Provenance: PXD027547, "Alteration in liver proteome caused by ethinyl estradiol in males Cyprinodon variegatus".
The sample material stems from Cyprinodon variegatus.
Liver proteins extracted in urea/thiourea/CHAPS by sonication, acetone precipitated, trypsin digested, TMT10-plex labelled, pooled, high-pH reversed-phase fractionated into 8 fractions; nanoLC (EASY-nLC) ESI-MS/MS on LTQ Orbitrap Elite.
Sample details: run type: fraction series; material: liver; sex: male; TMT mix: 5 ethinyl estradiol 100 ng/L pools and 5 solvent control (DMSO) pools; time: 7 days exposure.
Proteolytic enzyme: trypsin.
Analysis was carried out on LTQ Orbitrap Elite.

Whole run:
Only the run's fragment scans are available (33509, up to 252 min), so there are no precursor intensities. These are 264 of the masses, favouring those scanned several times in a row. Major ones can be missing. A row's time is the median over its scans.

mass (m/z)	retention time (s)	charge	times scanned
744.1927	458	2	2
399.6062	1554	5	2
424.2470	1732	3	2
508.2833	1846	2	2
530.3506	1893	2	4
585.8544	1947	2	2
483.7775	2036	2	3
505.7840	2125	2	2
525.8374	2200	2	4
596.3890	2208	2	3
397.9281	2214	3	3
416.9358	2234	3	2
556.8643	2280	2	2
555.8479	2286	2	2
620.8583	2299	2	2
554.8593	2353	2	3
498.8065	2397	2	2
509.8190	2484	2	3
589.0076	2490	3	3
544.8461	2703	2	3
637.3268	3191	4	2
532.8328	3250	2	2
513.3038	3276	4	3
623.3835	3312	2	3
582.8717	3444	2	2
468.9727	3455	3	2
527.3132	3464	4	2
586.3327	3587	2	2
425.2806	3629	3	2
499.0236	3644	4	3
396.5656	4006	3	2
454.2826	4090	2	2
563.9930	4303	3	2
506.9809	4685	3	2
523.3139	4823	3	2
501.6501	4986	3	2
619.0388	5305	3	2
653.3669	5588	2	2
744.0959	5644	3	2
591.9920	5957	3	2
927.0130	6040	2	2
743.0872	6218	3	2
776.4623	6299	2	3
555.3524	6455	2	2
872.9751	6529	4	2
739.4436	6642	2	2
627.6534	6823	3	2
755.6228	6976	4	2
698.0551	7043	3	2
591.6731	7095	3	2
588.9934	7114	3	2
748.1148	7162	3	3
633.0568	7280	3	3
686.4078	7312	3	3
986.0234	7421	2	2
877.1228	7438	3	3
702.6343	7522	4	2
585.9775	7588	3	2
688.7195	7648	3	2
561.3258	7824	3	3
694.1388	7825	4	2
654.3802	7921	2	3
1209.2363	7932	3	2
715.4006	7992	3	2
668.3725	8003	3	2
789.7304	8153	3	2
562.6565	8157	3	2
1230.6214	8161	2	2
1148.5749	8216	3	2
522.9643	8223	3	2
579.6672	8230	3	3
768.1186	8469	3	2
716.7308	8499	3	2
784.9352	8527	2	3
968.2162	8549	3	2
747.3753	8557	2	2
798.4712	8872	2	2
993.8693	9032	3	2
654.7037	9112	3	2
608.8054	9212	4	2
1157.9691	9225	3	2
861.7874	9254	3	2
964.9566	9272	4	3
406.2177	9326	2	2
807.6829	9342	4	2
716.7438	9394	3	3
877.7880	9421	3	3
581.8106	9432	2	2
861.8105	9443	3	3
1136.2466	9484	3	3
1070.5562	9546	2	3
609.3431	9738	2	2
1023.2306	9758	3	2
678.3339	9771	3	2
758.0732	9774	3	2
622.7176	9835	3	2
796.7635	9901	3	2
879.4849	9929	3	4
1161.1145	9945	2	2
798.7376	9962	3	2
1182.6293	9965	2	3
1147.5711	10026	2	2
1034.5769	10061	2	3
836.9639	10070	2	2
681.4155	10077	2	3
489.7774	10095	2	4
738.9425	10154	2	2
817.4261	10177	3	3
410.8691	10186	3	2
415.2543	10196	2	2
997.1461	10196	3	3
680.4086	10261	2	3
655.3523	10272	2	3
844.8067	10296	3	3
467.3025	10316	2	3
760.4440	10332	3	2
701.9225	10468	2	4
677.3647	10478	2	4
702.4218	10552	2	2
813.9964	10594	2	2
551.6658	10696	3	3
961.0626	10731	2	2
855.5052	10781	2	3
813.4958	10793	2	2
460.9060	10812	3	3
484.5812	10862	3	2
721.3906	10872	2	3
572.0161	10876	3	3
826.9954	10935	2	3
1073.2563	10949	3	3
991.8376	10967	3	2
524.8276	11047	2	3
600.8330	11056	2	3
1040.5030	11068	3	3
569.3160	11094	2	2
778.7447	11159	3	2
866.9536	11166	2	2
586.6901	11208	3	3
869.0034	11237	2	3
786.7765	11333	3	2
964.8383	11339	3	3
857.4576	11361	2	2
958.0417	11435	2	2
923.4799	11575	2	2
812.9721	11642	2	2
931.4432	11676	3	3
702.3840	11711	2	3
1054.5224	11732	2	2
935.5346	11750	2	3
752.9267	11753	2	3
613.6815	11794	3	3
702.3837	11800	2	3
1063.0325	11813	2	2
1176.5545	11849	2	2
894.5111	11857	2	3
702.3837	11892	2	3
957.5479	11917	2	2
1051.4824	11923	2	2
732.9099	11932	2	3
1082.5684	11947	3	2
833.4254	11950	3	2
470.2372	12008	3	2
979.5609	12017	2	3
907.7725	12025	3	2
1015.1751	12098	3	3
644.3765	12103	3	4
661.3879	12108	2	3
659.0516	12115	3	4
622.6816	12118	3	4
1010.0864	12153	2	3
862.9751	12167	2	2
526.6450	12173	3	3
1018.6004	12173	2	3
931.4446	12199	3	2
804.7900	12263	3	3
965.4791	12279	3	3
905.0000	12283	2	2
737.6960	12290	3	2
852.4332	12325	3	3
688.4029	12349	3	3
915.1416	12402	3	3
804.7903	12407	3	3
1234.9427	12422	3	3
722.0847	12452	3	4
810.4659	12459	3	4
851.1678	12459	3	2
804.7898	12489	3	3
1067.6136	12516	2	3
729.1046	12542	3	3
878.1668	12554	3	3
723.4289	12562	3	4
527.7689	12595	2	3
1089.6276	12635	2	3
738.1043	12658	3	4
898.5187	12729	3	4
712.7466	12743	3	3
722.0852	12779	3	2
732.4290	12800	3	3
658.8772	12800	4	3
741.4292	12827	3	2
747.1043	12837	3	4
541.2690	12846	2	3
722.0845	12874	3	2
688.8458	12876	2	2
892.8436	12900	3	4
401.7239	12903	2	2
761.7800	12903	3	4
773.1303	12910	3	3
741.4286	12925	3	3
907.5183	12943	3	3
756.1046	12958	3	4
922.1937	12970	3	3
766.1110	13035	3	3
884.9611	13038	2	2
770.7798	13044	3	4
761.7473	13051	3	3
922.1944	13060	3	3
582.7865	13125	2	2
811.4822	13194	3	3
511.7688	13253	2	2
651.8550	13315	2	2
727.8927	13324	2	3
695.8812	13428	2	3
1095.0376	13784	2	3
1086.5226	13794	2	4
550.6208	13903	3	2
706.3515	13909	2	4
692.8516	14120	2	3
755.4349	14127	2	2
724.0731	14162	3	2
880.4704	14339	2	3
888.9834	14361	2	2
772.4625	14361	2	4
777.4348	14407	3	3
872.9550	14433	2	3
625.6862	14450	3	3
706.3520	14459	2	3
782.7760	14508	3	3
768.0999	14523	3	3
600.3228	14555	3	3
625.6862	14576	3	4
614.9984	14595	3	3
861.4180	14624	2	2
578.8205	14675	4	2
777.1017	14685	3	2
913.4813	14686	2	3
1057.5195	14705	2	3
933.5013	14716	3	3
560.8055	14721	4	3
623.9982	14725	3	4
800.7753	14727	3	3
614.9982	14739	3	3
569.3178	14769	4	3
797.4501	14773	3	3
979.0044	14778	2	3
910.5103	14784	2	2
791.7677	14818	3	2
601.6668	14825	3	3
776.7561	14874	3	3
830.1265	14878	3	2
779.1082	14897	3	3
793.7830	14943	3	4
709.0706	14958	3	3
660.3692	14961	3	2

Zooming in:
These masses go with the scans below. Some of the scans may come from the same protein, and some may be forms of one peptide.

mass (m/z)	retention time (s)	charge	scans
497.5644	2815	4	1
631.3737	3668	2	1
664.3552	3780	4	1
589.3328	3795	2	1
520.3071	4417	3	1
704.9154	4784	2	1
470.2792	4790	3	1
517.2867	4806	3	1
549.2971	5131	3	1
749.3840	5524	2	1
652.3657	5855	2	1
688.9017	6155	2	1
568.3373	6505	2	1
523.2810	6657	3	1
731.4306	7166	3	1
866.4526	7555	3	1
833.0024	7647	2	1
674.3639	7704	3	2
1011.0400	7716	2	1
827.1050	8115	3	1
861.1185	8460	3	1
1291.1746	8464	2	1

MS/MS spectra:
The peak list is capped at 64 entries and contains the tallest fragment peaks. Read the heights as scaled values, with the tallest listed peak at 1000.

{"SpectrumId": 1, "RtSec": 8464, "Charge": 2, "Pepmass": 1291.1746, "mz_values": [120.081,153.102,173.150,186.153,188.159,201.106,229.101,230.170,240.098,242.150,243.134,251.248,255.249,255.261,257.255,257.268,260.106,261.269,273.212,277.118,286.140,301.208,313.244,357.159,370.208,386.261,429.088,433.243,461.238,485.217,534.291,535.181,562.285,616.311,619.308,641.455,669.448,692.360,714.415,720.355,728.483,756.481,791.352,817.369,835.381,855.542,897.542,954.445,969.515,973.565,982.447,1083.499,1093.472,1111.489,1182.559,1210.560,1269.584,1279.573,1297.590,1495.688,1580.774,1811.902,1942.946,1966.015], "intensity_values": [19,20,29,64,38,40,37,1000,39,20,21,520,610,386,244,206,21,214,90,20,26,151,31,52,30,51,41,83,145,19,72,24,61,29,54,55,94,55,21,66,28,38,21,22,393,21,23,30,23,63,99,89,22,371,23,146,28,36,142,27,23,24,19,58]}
Peak assignments: 616.311 (y5), 973.565 (y6), 301.208 (b1), 461.238 (b2), 562.285 (b3), 619.308 (b4), 720.355 (b5), 835.381 (b6), 982.447 (b7), 1111.489 (b8), 1210.560 (b9), 1297.590 (b10), 1495.688 (b12), 1966.015 (b14), 242.150 (y2-H2O), 243.134 (y2-NH3), 370.208 (y3-H2O), 817.369 (b6-H2O), 1093.472 (b8-H2O), 1279.573 (b10-H2O), 273.212 (a1), 433.243 (a2), 534.291 (a3), 692.360 (a5), 1083.499 (a8), 1182.559 (a9), 286.140 (internal SPT), 357.159 (internal PMQ), 485.217 (internal PMQQ), 669.448 (internal PTLK[TMT6plex]), 714.415 (internal K[TMT6plex]PMQ), 897.542 (internal PTLK[TMT6plex]PM), 120.081 (imm. F), 230.170 (tag ion)
Putative peptide: [TMT6plex]-AC[Carbamidomethyl]TGTDFEVSPTLK[TMT6plex]PMQQI
Reliability: 99%
Protein: Succinyl-CoA:3-ketoacid-coenzyme A transferase (A0A3Q2CU35)

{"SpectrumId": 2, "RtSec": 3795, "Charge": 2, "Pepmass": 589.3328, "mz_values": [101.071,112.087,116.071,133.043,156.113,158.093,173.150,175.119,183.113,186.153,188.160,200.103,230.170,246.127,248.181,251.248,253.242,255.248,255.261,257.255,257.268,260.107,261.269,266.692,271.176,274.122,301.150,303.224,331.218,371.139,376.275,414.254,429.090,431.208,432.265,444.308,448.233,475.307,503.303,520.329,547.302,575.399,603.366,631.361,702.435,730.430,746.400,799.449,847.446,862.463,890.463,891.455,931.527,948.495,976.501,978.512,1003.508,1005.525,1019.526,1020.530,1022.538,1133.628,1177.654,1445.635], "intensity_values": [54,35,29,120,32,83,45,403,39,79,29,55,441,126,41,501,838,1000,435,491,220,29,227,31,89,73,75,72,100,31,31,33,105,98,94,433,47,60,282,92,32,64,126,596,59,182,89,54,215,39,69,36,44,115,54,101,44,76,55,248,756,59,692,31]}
Peak assignments: 175.119 (y1), 448.233 (y3), 547.302 (y4), 746.400 (y6), 847.446 (y7), 331.218 (b1), 432.265 (b2), 503.303 (b3), 631.361 (b4), 730.430 (b5), 890.463 (b6), 158.093 (y1-NH3), 271.176 (y2-NH3), 431.208 (y3-NH3), 414.254 (b2-H2O), 303.224 (a1), 475.307 (a3), 603.366 (a4), 702.435 (a5), 862.463 (a6), 1177.654 (prec), 301.150 (internal TAQ), 101.071 (imm. Q), 112.087 (imm. R-NH3), 133.043 (imm. C(cam)), 230.170 (tag ion)
Putative peptide: [TMT6plex]-TTAQVC[Carbamidomethyl]LR
Reliability: 99%
Protein: Aldo-keto reductase family 1 member D1 (A0A3Q2CBN5)

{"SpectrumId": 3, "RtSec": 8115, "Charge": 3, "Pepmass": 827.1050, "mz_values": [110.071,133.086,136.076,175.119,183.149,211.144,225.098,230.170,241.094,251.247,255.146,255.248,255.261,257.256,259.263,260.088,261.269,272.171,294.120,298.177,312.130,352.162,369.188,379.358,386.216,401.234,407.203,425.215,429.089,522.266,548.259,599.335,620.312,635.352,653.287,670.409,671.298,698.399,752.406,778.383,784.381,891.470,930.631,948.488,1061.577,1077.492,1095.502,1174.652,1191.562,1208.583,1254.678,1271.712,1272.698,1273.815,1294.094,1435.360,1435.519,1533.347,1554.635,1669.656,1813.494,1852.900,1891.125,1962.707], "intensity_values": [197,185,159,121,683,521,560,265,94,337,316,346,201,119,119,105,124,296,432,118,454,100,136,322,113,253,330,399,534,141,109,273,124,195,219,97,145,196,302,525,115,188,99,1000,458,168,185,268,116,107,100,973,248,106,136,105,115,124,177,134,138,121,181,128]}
Peak assignments: 175.119 (y1), 272.171 (y2), 386.216 (y3), 620.312 (y5), 778.383 (y7), 891.470 (y8), 948.488 (y9), 1061.577 (y10), 1174.652 (y11), 1271.712 (y12), 752.406 (y22^3+), 225.098 (b2), 312.130 (b3), 425.215 (b4), 522.266 (b5), 635.352 (b6), 1095.502 (b11), 548.259 (b11^2+), 1208.583 (b12), 255.146 (y2-NH3), 369.188 (y3-NH3), 1254.678 (y12-NH3), 294.120 (b3-H2O), 407.203 (b4-H2O), 1077.492 (b11-H2O), 1191.562 (b12-NH3), 183.149 (internal IP-CO), 211.144 (internal IP), 260.088 (internal SDG), 298.177 (internal SIP), 110.071 (imm. H), 136.076 (imm. Y)
Putative peptide: SHSIPLSDGNSIPLIGLGTYANPR
Reliability: 99%
Protein: Aldo-keto reductase family 1 member D1 (A0A3Q2CBN5)

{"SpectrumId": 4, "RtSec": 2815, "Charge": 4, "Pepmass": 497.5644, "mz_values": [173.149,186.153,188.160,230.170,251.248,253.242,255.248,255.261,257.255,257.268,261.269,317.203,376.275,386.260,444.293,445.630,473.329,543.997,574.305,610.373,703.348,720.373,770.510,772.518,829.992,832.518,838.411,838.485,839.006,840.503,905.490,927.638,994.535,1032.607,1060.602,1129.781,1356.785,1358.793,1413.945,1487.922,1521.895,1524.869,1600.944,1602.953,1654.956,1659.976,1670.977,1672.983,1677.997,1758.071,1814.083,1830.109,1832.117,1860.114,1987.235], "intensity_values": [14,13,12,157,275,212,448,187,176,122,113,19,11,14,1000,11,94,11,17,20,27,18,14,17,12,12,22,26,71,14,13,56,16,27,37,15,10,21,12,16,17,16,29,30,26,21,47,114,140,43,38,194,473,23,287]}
Peak assignments: 376.275 (y1), 473.329 (y2), 927.638 (y4), 1413.945 (y6), 317.203 (b1), 574.305 (b3), 703.348 (b4), 1060.602 (b5), 1032.607 (a5), 1987.235 (prec), 230.170 (tag ion)
Putative peptide: [TMT6plex]-SQEEK[TMT6plex]PK[TMT6plex]PK[TMT6plex]
Reliability: 90%
Protein: Succinyl-CoA:3-ketoacid-coenzyme A transferase (A0A3Q2CU35)

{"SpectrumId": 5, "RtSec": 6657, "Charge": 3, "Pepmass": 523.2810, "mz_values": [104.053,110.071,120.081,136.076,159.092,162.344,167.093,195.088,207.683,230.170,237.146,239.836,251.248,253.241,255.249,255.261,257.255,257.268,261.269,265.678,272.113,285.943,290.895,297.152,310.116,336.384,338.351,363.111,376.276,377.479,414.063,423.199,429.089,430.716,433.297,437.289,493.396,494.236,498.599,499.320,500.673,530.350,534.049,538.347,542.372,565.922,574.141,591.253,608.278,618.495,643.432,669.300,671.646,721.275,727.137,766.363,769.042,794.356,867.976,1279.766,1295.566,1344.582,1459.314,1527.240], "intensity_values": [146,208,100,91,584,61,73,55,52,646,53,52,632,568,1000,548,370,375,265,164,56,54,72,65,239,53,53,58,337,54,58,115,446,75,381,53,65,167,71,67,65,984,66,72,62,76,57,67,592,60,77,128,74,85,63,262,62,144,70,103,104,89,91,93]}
Peak assignments: 376.276 (y1), 433.297 (y2), 530.350 (y3), 265.678 (y3^2+), 643.432 (y4), 195.088 (b2), 310.116 (b3), 423.199 (b4), 494.236 (b5), 608.278 (b6), 794.356 (b7), 591.253 (b6-NH3), 167.093 (a2), 766.363 (a7), 104.053 (imm. M), 110.071 (imm. H), 159.092 (imm. W), 230.170 (tag ion)
Putative peptide: HGDLANWMIPGK[TMT6plex]
Reliability: 99%
Protein: Succinyl-CoA:3-ketoacid-coenzyme A transferase (A0A3Q2CU35)

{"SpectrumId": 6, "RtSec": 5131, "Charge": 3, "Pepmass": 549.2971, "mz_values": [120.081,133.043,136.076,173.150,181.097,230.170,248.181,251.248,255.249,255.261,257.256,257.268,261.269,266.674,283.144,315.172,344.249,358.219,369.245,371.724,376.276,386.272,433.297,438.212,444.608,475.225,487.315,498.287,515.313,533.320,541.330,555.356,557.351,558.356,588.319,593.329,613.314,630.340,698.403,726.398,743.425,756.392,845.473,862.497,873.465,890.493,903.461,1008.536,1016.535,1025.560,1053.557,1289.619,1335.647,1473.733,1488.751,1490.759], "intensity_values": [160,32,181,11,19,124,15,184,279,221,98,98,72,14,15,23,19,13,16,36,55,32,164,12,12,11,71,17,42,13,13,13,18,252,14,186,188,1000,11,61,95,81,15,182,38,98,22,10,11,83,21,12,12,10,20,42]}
Peak assignments: 376.276 (y1), 433.297 (y2), 593.329 (y3), 756.392 (y4), 903.461 (y5), 1016.535 (y6), 386.272 (b1), 515.313 (b2), 630.340 (b3), 743.425 (b4), 890.493 (b5), 1053.557 (b6), 498.287 (b2-NH3), 613.314 (b3-NH3), 726.398 (b4-NH3), 873.465 (b5-NH3), 487.315 (a2), 862.497 (a5), 1025.560 (a6), 120.081 (imm. F), 133.043 (imm. C(cam)), 136.076 (imm. Y), 230.170 (tag ion)
Putative peptide: [TMT6plex]-REDIFYC[Carbamidomethyl]GK[TMT6plex]
Reliability: 99%
Protein: Aldo-keto reductase family 1 member D1 (A0A3Q2CBN5)

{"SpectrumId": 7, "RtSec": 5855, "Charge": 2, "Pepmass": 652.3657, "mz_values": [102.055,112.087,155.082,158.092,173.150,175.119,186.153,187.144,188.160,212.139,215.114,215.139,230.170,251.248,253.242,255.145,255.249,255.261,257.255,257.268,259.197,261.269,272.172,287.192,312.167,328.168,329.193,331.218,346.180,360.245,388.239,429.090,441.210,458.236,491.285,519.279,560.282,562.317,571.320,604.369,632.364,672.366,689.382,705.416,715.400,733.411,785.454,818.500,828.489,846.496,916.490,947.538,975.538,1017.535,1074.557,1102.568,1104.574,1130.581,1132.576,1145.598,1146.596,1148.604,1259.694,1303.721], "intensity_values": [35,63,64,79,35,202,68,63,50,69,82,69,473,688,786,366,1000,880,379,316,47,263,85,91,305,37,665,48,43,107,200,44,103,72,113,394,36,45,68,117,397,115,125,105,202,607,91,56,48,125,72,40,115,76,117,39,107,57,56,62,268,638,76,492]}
Peak assignments: 175.119 (y1), 272.172 (y2), 329.193 (y3), 458.236 (y4), 571.320 (y5), 672.366 (y6), 785.454 (y7), 916.490 (y8), 1017.535 (y9), 287.192 (b1), 388.239 (b2), 519.279 (b3), 632.364 (b4), 733.411 (b5), 846.496 (b6), 975.538 (b7), 158.092 (y1-NH3), 255.145 (y2-NH3), 312.167 (y3-NH3), 441.210 (y4-NH3), 715.400 (b5-H2O), 828.489 (b6-H2O), 259.197 (a1), 360.245 (a2), 491.285 (a3), 604.369 (a4), 705.416 (a5), 818.500 (a6), 947.538 (a7), 1303.721 (prec), 328.168 (internal TML-H2O), 346.180 (internal TML), 102.055 (imm. E), 112.087 (imm. R-NH3), 230.170 (tag ion)
Putative peptide: [TMT6plex]-GTMLTIEGPR
Reliability: 99%
Protein: S-methyl-5'-thioadenosine phosphorylase (MTAP, A0A3Q2G5P3)

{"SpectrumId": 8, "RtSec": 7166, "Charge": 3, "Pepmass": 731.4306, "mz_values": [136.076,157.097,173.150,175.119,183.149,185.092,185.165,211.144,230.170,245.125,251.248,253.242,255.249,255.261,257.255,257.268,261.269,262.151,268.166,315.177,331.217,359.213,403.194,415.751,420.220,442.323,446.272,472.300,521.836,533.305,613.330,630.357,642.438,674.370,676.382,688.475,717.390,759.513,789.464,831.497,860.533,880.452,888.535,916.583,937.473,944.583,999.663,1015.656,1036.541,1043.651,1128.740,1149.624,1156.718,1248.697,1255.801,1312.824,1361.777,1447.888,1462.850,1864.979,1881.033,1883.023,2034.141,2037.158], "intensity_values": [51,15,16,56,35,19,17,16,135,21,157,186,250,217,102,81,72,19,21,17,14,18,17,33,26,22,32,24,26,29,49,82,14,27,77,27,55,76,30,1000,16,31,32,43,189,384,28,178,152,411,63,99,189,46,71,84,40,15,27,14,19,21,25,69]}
Peak assignments: 175.119 (y1), 262.151 (y2), 420.220 (y4), 533.305 (y5), 630.357 (y6), 717.390 (y7), 880.452 (y8), 937.473 (y9), 1036.541 (y10), 1149.624 (y11), 1248.697 (y12), 1361.777 (y13), 359.213 (b1), 831.497 (b3), 944.583 (b4), 1043.651 (b5), 1255.801 (b7), 1312.824 (b8), 245.125 (y2-NH3), 403.194 (y4-NH3), 613.330 (y6-NH3), 331.217 (a1), 688.475 (a2), 916.583 (a4), 1015.656 (a5), 157.097 (internal VG), 183.149 (internal PL-CO), 185.092 (internal SP), 211.144 (internal PL), 268.166 (internal PLG), 136.076 (imm. Y), 230.170 (tag ion)
Putative peptide: [TMT6plex]-EK[TMT6plex]DIVIVGYSPLGTSR
Reliability: 99%
Protein: Aldo-keto reductase family 1 member D1 (A0A3Q2CBN5)

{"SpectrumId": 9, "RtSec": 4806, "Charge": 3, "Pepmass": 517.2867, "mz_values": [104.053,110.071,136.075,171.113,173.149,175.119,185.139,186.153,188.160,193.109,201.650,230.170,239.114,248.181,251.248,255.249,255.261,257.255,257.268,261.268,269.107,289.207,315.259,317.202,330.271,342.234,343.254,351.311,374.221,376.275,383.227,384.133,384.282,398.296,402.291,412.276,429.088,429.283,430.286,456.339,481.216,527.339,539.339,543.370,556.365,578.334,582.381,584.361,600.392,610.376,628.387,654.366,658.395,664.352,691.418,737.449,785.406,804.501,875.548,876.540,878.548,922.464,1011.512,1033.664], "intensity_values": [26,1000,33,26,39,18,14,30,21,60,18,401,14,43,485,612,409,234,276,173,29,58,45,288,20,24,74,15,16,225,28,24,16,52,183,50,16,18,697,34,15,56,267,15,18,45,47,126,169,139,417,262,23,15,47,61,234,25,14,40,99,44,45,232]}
Peak assignments: 376.275 (y1), 539.339 (y2), 654.366 (y3), 785.406 (y4), 922.464 (y5), 317.202 (b1), 430.286 (b2), 527.339 (b3), 628.387 (b4), 383.227 (b5^2+), 1011.512 (b7), 412.276 (b2-H2O), 610.376 (b4-H2O), 374.221 (b5-H2O^2+), 289.207 (a1), 402.291 (a2), 600.392 (a4), 239.114 (internal TH), 269.107 (internal HM), 384.133 (internal HMD), 104.053 (imm. M), 110.071 (imm. H), 136.075 (imm. Y), 230.170 (tag ion)
Putative peptide: [TMT6plex]-SIPTHMDYK[TMT6plex]
Reliability: 99%
Protein: Signal peptidase complex subunit 1 (A0A3Q2E0F5)

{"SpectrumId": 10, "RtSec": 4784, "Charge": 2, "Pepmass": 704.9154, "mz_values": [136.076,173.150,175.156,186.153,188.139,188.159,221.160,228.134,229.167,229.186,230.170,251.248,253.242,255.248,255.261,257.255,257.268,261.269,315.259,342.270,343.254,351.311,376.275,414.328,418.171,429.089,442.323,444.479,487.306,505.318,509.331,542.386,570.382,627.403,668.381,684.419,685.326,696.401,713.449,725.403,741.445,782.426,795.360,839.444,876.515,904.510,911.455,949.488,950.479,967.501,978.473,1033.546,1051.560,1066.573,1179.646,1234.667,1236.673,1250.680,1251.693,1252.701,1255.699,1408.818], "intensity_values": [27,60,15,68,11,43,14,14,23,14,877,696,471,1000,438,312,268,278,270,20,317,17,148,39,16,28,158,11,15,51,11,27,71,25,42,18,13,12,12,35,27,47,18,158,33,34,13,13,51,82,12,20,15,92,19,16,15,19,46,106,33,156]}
Peak assignments: 376.275 (y1), 505.318 (y2), 668.381 (y3), 725.403 (y4), 782.426 (y5), 839.444 (y6), 967.501 (y7), 1066.573 (y8), 343.254 (b1), 442.323 (b2), 570.382 (b3), 627.403 (b4), 684.419 (b5), 741.445 (b6), 904.510 (b7), 1033.546 (b8), 487.306 (y2-H2O), 949.488 (y7-H2O), 950.479 (y7-NH3), 315.259 (a1), 414.328 (a2), 542.386 (a3), 713.449 (a6), 876.515 (a7), 696.401 (prec-NH3^2+), 1408.818 (prec), 136.076 (imm. Y), 230.170 (tag ion)
Putative peptide: [TMT6plex]-IVQGGGYEK[TMT6plex]
Reliability: 99%
Protein: Succinyl-CoA:3-ketoacid-coenzyme A transferase (A0A3Q2CU35)

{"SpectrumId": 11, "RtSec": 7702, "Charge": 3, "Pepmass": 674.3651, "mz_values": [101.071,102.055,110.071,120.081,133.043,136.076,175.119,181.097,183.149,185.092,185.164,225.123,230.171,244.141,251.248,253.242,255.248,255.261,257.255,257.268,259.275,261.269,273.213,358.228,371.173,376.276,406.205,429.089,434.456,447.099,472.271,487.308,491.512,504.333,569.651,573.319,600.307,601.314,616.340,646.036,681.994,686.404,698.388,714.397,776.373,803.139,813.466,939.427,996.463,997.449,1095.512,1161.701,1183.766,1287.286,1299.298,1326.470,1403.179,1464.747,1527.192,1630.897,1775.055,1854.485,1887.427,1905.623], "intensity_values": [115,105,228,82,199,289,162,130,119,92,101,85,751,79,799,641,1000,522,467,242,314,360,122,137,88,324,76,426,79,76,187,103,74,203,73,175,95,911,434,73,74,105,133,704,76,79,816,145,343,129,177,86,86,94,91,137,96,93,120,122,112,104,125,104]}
Peak assignments: 175.119 (y1), 406.205 (y4), 616.340 (y6), 776.373 (y7), 939.427 (y8), 996.463 (y9), 358.228 (b1), 472.271 (b2), 601.314 (b3), 714.397 (b4), 813.466 (b5), 244.141 (y2-H2O), 573.319 (a3), 686.404 (a4), 371.173 (internal C[Carbamidomethyl]PL), 101.071 (imm. Q), 102.055 (imm. E), 133.043 (imm. C(cam)), 136.076 (imm. Y), 230.171 (tag ion)
Putative peptide: [TMT6plex]-QNEIVIVGYC[Carbamidomethyl]PLGSSR
Reliability: 99%
Protein: a variant or close relative of Aldo-keto reductase family 1 member D1 (A0A3Q2CBN5)

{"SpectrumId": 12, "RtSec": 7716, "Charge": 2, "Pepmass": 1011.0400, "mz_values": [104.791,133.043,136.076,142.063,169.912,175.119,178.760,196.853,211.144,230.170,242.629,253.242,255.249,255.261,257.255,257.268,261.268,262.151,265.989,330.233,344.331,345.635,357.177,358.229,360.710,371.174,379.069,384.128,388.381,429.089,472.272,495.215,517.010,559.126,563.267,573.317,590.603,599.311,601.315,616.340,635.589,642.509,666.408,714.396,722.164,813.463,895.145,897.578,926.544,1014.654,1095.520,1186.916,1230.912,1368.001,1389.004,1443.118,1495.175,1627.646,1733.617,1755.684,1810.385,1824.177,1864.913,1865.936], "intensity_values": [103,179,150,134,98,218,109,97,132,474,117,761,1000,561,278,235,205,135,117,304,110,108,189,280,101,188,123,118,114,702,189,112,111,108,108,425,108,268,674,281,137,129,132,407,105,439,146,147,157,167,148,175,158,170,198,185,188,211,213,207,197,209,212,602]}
Same neutral mass as scan 11, at another charge and at about the same time. The peaks in common include scan 11's b1, b2, b3, b4, b5, y1 and y6.
Peak assignments: 175.119 (y1), 262.151 (y2), 616.340 (y6), 1095.520 (y10), 358.229 (b1), 472.272 (b2), 601.315 (b3), 714.396 (b4), 813.463 (b5), 926.544 (b6), 599.311 (y6-NH3), 330.233 (a1), 573.317 (a3), 357.177 (internal NEI), 371.174 (internal C[Carbamidomethyl]PL), 133.043 (imm. C(cam)), 136.076 (imm. Y), 230.170 (tag ion)
Putative peptide: [TMT6plex]-QNEIVIVGYC[Carbamidomethyl]PLGSSR
Reliability: 99%
Protein: a variant or close relative of Aldo-keto reductase family 1 member D1 (A0A3Q2CBN5)

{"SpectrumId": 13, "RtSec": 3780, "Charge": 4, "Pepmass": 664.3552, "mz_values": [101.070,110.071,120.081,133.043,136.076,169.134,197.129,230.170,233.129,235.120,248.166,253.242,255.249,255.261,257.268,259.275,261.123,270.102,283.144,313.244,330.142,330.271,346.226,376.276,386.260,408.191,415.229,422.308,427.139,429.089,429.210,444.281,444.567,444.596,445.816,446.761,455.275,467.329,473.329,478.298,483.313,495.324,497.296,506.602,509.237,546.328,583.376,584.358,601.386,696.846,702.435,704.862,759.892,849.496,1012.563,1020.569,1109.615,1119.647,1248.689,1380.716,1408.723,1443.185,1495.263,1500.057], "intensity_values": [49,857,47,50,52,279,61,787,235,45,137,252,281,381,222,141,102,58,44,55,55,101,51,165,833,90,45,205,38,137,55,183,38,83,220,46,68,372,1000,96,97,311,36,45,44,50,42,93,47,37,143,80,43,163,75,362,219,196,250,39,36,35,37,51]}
Peak assignments: 376.276 (y1), 473.329 (y2), 601.386 (y3), 702.435 (y4), 849.496 (y5), 1012.563 (y6), 1109.615 (y7), 495.324 (b2), 248.166 (b2^2+), 346.226 (b4^2+), 446.761 (b6^2+), 1020.569 (b7), 1119.647 (b8), 1248.689 (b9), 1408.723 (b10), 704.862 (b10^2+), 583.376 (y3-H2O), 584.358 (y3-NH3), 478.298 (b2-NH3), 467.329 (a2), 1380.716 (a10), 169.134 (internal PV-CO), 197.129 (internal PV), 233.129 (internal PY-CO), 235.120 (internal HP), 261.123 (internal PY), 330.142 (internal SNQ), 408.191 (internal PYF), 427.139 (internal EC[Carbamidomethyl]H), 429.210 (internal VSNQ), 509.237 (internal PYFT), 101.070 (imm. Q), 110.071 (imm. H), 120.081 (imm. F), 133.043 (imm. C(cam)), 136.076 (imm. Y), 230.170 (tag ion)
Putative peptide: HK[TMT6plex]PVSNQVEC[Carbamidomethyl]HPYFTQPK[TMT6plex]
Reliability: 99%
Protein: Aldo-keto reductase family 1 member D1 (A0A3Q2CBN5)

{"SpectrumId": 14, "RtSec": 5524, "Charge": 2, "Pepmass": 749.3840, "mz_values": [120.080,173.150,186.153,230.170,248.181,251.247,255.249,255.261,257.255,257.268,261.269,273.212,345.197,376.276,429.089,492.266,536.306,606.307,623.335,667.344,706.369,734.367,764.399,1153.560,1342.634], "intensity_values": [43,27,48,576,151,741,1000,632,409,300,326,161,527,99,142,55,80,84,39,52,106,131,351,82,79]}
Peak assignments: 376.276 (y1), 536.306 (y2), 667.344 (y3), 764.399 (y4), 1153.560 (y7), 345.197 (b1), 492.266 (b2), 606.307 (b3), 734.367 (b4), 706.369 (a4), 120.080 (imm. F), 230.170 (tag ion)
Putative peptide: [TMT6plex]-N[Deamidated]FNQPMC[Carbamidomethyl]K[TMT6plex]
Reliability: 99%
Protein: Succinyl-CoA:3-ketoacid-coenzyme A transferase (A0A3Q2CU35)

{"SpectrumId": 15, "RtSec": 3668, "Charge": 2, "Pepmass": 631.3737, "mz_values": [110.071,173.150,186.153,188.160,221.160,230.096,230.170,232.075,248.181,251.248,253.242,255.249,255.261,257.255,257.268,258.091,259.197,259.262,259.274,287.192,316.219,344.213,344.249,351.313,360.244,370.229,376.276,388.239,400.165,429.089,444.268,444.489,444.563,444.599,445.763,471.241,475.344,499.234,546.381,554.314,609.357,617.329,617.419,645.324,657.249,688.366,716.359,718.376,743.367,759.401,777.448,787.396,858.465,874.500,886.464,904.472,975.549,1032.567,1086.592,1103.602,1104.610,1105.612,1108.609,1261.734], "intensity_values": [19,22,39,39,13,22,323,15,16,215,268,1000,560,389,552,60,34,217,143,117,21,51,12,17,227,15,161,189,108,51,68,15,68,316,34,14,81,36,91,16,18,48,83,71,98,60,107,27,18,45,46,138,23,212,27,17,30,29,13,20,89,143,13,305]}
Peak assignments: 376.276 (y1), 475.344 (y2), 546.381 (y3), 617.419 (y4), 777.448 (y5), 874.500 (y6), 975.549 (y7), 287.192 (b1), 388.239 (b2), 645.324 (b4), 716.359 (b5), 787.396 (b6), 886.464 (b7), 370.229 (b2-H2O), 259.197 (a1), 360.244 (a2), 617.329 (a4), 688.366 (a5), 759.401 (a6), 858.465 (a7), 1261.734 (prec), 400.165 (internal PC[Carbamidomethyl]AA), 499.234 (internal PC[Carbamidomethyl]AAV), 230.170 (tag ion)
Putative peptide: [TMT6plex]-GTPC[Carbamidomethyl]AAVK[TMT6plex]
Reliability: 99%
Protein: Aldo-keto reductase family 1 member D1 (A0A3Q2CBN5)

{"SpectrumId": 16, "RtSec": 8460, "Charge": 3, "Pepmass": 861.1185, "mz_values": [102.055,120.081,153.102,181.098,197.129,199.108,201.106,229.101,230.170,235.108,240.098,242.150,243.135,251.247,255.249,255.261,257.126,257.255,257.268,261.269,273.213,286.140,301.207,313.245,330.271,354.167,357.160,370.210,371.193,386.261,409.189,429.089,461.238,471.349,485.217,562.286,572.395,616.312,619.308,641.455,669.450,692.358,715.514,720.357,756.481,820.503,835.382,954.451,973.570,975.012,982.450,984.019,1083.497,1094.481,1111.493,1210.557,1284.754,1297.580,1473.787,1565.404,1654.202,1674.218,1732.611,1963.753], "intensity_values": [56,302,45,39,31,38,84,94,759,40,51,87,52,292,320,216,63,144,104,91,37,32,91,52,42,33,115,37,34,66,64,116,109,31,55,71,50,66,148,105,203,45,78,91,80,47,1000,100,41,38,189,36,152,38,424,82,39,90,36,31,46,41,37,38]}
Same neutral mass as scan 1, at another charge and at about the same time. Recurring here: scan 1's b4, b5, b6, b7, b8, b9, y5 and y6.
Peak assignments: 616.312 (y5), 973.570 (y6), 1284.754 (y9), 301.207 (b1), 461.238 (b2), 562.286 (b3), 619.308 (b4), 720.357 (b5), 835.382 (b6), 982.450 (b7), 1111.493 (b8), 1210.557 (b9), 242.150 (y2-H2O), 243.135 (y2-NH3), 370.210 (y3-H2O), 371.193 (y3-NH3), 975.012 (b14-NH3^2+), 273.213 (a1), 692.358 (a5), 954.451 (a7), 1083.497 (a8), 286.140 (internal SPT), 357.160 (internal PMQ), 485.217 (internal PMQQ), 572.395 (internal TLK[TMT6plex]), 669.450 (internal PTLK[TMT6plex]), 102.055 (imm. E), 120.081 (imm. F), 230.170 (tag ion)
Putative peptide: [TMT6plex]-AC[Carbamidomethyl]TGTDFEVSPTLK[TMT6plex]PMQQI
Reliability: 99%
Protein: Succinyl-CoA:3-ketoacid-coenzyme A transferase (A0A3Q2CU35)

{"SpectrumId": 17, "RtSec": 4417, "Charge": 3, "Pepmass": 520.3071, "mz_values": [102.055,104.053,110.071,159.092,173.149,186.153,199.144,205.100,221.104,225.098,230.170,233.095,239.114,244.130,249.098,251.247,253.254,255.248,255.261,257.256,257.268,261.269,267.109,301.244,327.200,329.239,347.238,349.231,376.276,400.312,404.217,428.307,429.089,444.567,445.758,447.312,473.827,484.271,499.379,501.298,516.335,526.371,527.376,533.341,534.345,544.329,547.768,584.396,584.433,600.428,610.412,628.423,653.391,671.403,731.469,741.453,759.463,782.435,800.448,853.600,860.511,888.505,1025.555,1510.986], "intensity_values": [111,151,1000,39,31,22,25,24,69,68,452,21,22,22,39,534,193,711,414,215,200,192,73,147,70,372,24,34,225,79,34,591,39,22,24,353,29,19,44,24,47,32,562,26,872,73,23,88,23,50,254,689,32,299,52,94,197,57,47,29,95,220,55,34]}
Peak assignments: 376.276 (y1), 447.312 (y2), 534.345 (y3), 671.403 (y4), 800.448 (y5), 329.239 (b1), 428.307 (b2), 527.376 (b3), 628.423 (b4), 759.463 (b5), 888.505 (b6), 516.335 (y3-H2O), 653.391 (y4-H2O), 327.200 (y4-H2O^2+), 782.435 (y5-H2O), 610.412 (b4-H2O), 741.453 (b5-H2O), 301.244 (a1), 400.312 (a2), 499.379 (a3), 600.428 (a4), 731.469 (a5), 860.511 (a6), 199.144 (internal VV), 205.100 (internal TM-CO), 225.098 (internal HS), 233.095 (internal TM), 239.114 (internal EH-CO), 249.098 (internal EH-H2O), 267.109 (internal EH), 102.055 (imm. E), 104.053 (imm. M), 110.071 (imm. H), 230.170 (tag ion)
Putative peptide: [TMT6plex]-VVVTMEHSAK[TMT6plex]
Reliability: 99%
Protein: Succinyl-CoA:3-ketoacid-coenzyme A transferase (A0A3Q2CU35)

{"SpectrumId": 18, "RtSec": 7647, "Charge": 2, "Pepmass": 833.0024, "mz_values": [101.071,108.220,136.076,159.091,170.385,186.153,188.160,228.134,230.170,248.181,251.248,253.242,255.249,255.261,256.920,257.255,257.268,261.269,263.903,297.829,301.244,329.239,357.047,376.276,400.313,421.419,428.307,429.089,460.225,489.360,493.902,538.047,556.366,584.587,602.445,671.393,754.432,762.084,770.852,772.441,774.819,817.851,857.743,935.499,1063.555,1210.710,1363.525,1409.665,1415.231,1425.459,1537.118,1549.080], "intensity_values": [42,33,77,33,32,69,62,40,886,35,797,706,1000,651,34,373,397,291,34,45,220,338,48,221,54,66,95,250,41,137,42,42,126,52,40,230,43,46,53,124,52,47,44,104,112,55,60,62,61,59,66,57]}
Peak assignments: 376.276 (y1), 489.360 (y2), 602.445 (y3), 329.239 (b1), 428.307 (b2), 556.366 (b3), 671.393 (b4), 772.441 (b5), 935.499 (b6), 1063.555 (b7), 754.432 (b5-H2O), 301.244 (a1), 400.313 (a2), 101.071 (imm. Q), 136.076 (imm. Y), 230.170 (tag ion)
Putative peptide: [TMT6plex]-VVQDTYQILK[TMT6plex]
Reliability: 99%
Protein: Hepatocyte growth factor-regulated tyrosine kinase substrate (A0A3Q2CNW9)

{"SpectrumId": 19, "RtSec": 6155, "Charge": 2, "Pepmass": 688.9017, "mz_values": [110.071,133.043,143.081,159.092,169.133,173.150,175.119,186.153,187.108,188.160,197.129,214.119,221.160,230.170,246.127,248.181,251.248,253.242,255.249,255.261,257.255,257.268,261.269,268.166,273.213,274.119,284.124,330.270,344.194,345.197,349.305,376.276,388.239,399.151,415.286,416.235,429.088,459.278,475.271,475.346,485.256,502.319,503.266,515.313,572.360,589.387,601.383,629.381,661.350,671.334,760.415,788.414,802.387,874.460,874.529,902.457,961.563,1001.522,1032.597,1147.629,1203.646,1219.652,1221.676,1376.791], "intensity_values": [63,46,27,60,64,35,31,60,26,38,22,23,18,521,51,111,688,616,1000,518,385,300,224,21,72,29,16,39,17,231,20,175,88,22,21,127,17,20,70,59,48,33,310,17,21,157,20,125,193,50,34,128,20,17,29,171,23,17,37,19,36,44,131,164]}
Peak assignments: 376.276 (y1), 475.346 (y2), 589.387 (y3), 874.529 (y5), 961.563 (y6), 1032.597 (y7), 345.197 (b1), 416.235 (b2), 503.266 (b3), 788.414 (b5), 902.457 (b6), 1001.522 (b7), 572.360 (y3-NH3), 485.256 (b3-H2O), 671.334 (b4-H2O), 388.239 (a2), 475.271 (a3), 760.415 (a5), 874.460 (a6), 1376.791 (prec), 159.092 (imm. W), 230.170 (tag ion)
Putative peptide: [TMT6plex]-DASWVNVK[TMT6plex]
Reliability: 99%
Protein: a variant or close relative of Aldo-keto reductase family 1 member D1 (A0A3Q2CBN5)

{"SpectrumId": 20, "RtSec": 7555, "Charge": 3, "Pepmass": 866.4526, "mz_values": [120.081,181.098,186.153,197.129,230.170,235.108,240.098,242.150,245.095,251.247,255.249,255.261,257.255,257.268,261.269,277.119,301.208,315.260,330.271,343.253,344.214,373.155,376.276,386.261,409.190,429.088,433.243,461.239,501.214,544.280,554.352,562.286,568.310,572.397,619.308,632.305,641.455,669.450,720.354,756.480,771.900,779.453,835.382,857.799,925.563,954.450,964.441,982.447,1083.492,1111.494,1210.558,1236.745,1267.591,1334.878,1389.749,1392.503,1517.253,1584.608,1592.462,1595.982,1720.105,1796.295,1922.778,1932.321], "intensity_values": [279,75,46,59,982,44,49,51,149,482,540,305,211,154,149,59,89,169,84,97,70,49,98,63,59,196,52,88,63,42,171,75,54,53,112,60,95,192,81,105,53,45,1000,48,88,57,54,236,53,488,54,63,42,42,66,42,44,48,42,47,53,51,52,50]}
Compared with scan 1, this peptide measures about 16.00 Da heavier. Shared peaks include that scan's b2, b3, b4, b5, b6, b7, b8 and b9. Moved by the same mass: that scan's y5 to 632.305.
Peak assignments: 632.305 (y5), 301.208 (b1), 461.239 (b2), 562.286 (b3), 619.308 (b4), 720.354 (b5), 835.382 (b6), 982.447 (b7), 1111.494 (b8), 1210.558 (b9), 242.150 (y2-H2O), 568.310 (y5-CH4SO), 925.563 (y6-CH4SO), 1236.745 (y9-CH4SO), 544.280 (b3-H2O), 964.441 (b7-H2O), 433.243 (a2), 954.450 (a7), 1083.492 (a8), 373.155 (internal PM[Oxidation]Q), 501.214 (internal PM[Oxidation]QQ), 572.397 (internal TLK[TMT6plex]), 669.450 (internal PTLK[TMT6plex]), 120.081 (imm. F), 230.170 (tag ion)
Putative peptide: [TMT6plex]-AC[Carbamidomethyl]TGTDFEVSPTLK[TMT6plex]PM[Oxidation]QQI
Reliability: 99%
Protein: Succinyl-CoA:3-ketoacid-coenzyme A transferase (A0A3Q2CU35)

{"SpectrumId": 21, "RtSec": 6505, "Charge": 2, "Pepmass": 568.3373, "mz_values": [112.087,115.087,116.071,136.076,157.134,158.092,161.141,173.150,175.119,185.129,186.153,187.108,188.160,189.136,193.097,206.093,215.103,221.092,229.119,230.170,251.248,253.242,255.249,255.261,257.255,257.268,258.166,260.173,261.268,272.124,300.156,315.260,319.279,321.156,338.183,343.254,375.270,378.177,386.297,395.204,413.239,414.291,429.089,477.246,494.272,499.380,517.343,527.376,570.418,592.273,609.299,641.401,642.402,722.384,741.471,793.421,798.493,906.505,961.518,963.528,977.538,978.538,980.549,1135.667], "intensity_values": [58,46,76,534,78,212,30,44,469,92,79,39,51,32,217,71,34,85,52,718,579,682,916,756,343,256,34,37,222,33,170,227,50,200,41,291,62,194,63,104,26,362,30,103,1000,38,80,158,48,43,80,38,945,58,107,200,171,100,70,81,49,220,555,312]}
Peak assignments: 175.119 (y1), 338.183 (y2), 395.204 (y3), 494.272 (y4), 609.299 (y5), 722.384 (y6), 793.421 (y7), 343.254 (b1), 414.291 (b2), 527.376 (b3), 642.402 (b4), 741.471 (b5), 798.493 (b6), 158.092 (y1-NH3), 321.156 (y2-NH3), 378.177 (y3-NH3), 477.246 (y4-NH3), 592.273 (y5-NH3), 315.260 (a1), 386.297 (a2), 499.380 (a3), 1135.667 (prec), 157.134 (internal AI-CO), 185.129 (internal AI), 187.108 (internal DV-CO), 193.097 (internal GY-CO), 215.103 (internal DV), 221.092 (internal GY), 229.119 (internal ID), 272.124 (internal DVG), 300.156 (internal AID), 112.087 (imm. R-NH3), 136.076 (imm. Y), 230.170 (tag ion)
Putative peptide: [TMT6plex]-LAIDVGYR
Reliability: 99%
Protein: Aldo-keto reductase family 1 member D1 (A0A3Q2CBN5)

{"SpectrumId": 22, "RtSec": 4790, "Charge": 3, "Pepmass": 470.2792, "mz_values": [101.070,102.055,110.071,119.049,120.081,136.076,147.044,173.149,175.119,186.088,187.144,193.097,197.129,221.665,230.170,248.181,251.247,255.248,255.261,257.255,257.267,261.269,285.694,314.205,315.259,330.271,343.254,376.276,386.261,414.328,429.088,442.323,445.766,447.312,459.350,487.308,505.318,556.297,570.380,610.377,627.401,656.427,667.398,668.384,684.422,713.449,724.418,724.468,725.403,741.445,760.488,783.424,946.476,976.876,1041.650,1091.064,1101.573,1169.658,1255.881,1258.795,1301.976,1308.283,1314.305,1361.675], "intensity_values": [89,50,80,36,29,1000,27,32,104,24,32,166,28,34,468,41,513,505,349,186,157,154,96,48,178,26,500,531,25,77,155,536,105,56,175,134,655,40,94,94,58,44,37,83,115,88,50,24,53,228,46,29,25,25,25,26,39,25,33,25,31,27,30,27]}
The same neutral mass as scan 10, at another charge and at about the same time. The peaks in common include that scan's b3, b4, b5, b6, y1, y2, y3 and y4.
Peak assignments: 376.276 (y1), 505.318 (y2), 668.384 (y3), 725.403 (y4), 343.254 (b1), 442.323 (b2), 570.380 (b3), 627.401 (b4), 684.422 (b5), 741.445 (b6), 487.308 (y2-H2O), 610.377 (b4-NH3), 667.398 (b5-NH3), 724.418 (b6-NH3), 315.259 (a1), 414.328 (a2), 656.427 (a5), 713.449 (a6), 186.088 (internal QG), 101.070 (imm. Q), 102.055 (imm. E), 136.076 (imm. Y), 230.170 (tag ion)
Putative peptide: [TMT6plex]-IVQGGGYEK[TMT6plex]
Reliability: 99%
Protein: Succinyl-CoA:3-ketoacid-coenzyme A transferase (A0A3Q2CU35)

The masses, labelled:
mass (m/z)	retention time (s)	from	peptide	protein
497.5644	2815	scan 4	[TMT6plex]-SQEEK[TMT6plex]PK[TMT6plex]PK[TMT6plex]	Succinyl-CoA:3-ketoacid-coenzyme A transferase (A0A3Q2CU35)
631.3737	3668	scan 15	[TMT6plex]-GTPC[Carbamidomethyl]AAVK[TMT6plex]	Aldo-keto reductase family 1 member D1 (A0A3Q2CBN5)
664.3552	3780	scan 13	HK[TMT6plex]PVSNQVEC[Carbamidomethyl]HPYFTQPK[TMT6plex]	Aldo-keto reductase family 1 member D1 (A0A3Q2CBN5)
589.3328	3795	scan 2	[TMT6plex]-TTAQVC[Carbamidomethyl]LR	Aldo-keto reductase family 1 member D1 (A0A3Q2CBN5)
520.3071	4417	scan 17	[TMT6plex]-VVVTMEHSAK[TMT6plex]	Succinyl-CoA:3-ketoacid-coenzyme A transferase (A0A3Q2CU35)
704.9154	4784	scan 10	[TMT6plex]-IVQGGGYEK[TMT6plex]	Succinyl-CoA:3-ketoacid-coenzyme A transferase (A0A3Q2CU35)
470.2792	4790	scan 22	[TMT6plex]-IVQGGGYEK[TMT6plex]	Succinyl-CoA:3-ketoacid-coenzyme A transferase (A0A3Q2CU35)
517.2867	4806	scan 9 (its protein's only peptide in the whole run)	[TMT6plex]-SIPTHMDYK[TMT6plex]	Signal peptidase complex subunit 1 (A0A3Q2E0F5) (rests on one peptide)
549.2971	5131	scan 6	[TMT6plex]-REDIFYC[Carbamidomethyl]GK[TMT6plex]	Aldo-keto reductase family 1 member D1 (A0A3Q2CBN5)
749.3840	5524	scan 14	[TMT6plex]-N[Deamidated]FNQPMC[Carbamidomethyl]K[TMT6plex]	Succinyl-CoA:3-ketoacid-coenzyme A transferase (A0A3Q2CU35)
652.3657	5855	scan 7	[TMT6plex]-GTMLTIEGPR	MTAP
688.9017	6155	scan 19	[TMT6plex]-DASWVNVK[TMT6plex]	a variant or close relative of Aldo-keto reductase family 1 member D1 (A0A3Q2CBN5)
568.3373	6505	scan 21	[TMT6plex]-LAIDVGYR	Aldo-keto reductase family 1 member D1 (A0A3Q2CBN5)
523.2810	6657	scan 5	HGDLANWMIPGK[TMT6plex]	Succinyl-CoA:3-ketoacid-coenzyme A transferase (A0A3Q2CU35)
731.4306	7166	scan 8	[TMT6plex]-EK[TMT6plex]DIVIVGYSPLGTSR	Aldo-keto reductase family 1 member D1 (A0A3Q2CBN5)
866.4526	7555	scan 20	[TMT6plex]-AC[Carbamidomethyl]TGTDFEVSPTLK[TMT6plex]PM[Oxidation]QQI	Succinyl-CoA:3-ketoacid-coenzyme A transferase (A0A3Q2CU35)
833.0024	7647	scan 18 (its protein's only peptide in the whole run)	[TMT6plex]-VVQDTYQILK[TMT6plex]	Hepatocyte growth factor-regulated tyrosine kinase substrate (A0A3Q2CNW9) (rests on one peptide)
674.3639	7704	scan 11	[TMT6plex]-QNEIVIVGYC[Carbamidomethyl]PLGSSR	a variant or close relative of Aldo-keto reductase family 1 member D1 (A0A3Q2CBN5)
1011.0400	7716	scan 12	[TMT6plex]-QNEIVIVGYC[Carbamidomethyl]PLGSSR	a variant or close relative of Aldo-keto reductase family 1 member D1 (A0A3Q2CBN5)
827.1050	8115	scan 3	SHSIPLSDGNSIPLIGLGTYANPR	Aldo-keto reductase family 1 member D1 (A0A3Q2CBN5)
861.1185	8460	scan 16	[TMT6plex]-AC[Carbamidomethyl]TGTDFEVSPTLK[TMT6plex]PMQQI	Succinyl-CoA:3-ketoacid-coenzyme A transferase (A0A3Q2CU35)
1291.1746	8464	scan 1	[TMT6plex]-AC[Carbamidomethyl]TGTDFEVSPTLK[TMT6plex]PMQQI	Succinyl-CoA:3-ketoacid-coenzyme A transferase (A0A3Q2CU35)

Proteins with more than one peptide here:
- Scans 1, 4, 5, 10, 14, 16, 17, 20 and 22: 6 peptides of Succinyl-CoA:3-ketoacid-coenzyme A transferase (A0A3Q2CU35). These scans cover residues 238-245, 278-286, 296-304, 416-427, 446-455 and 509-527 of its 527 residues.
- Scans 2, 3, 6, 8, 11, 12, 13, 15, 19 and 21: 9 peptides of Aldo-keto reductase family 1 member D1 (A0A3Q2CBN5) or of its close relatives.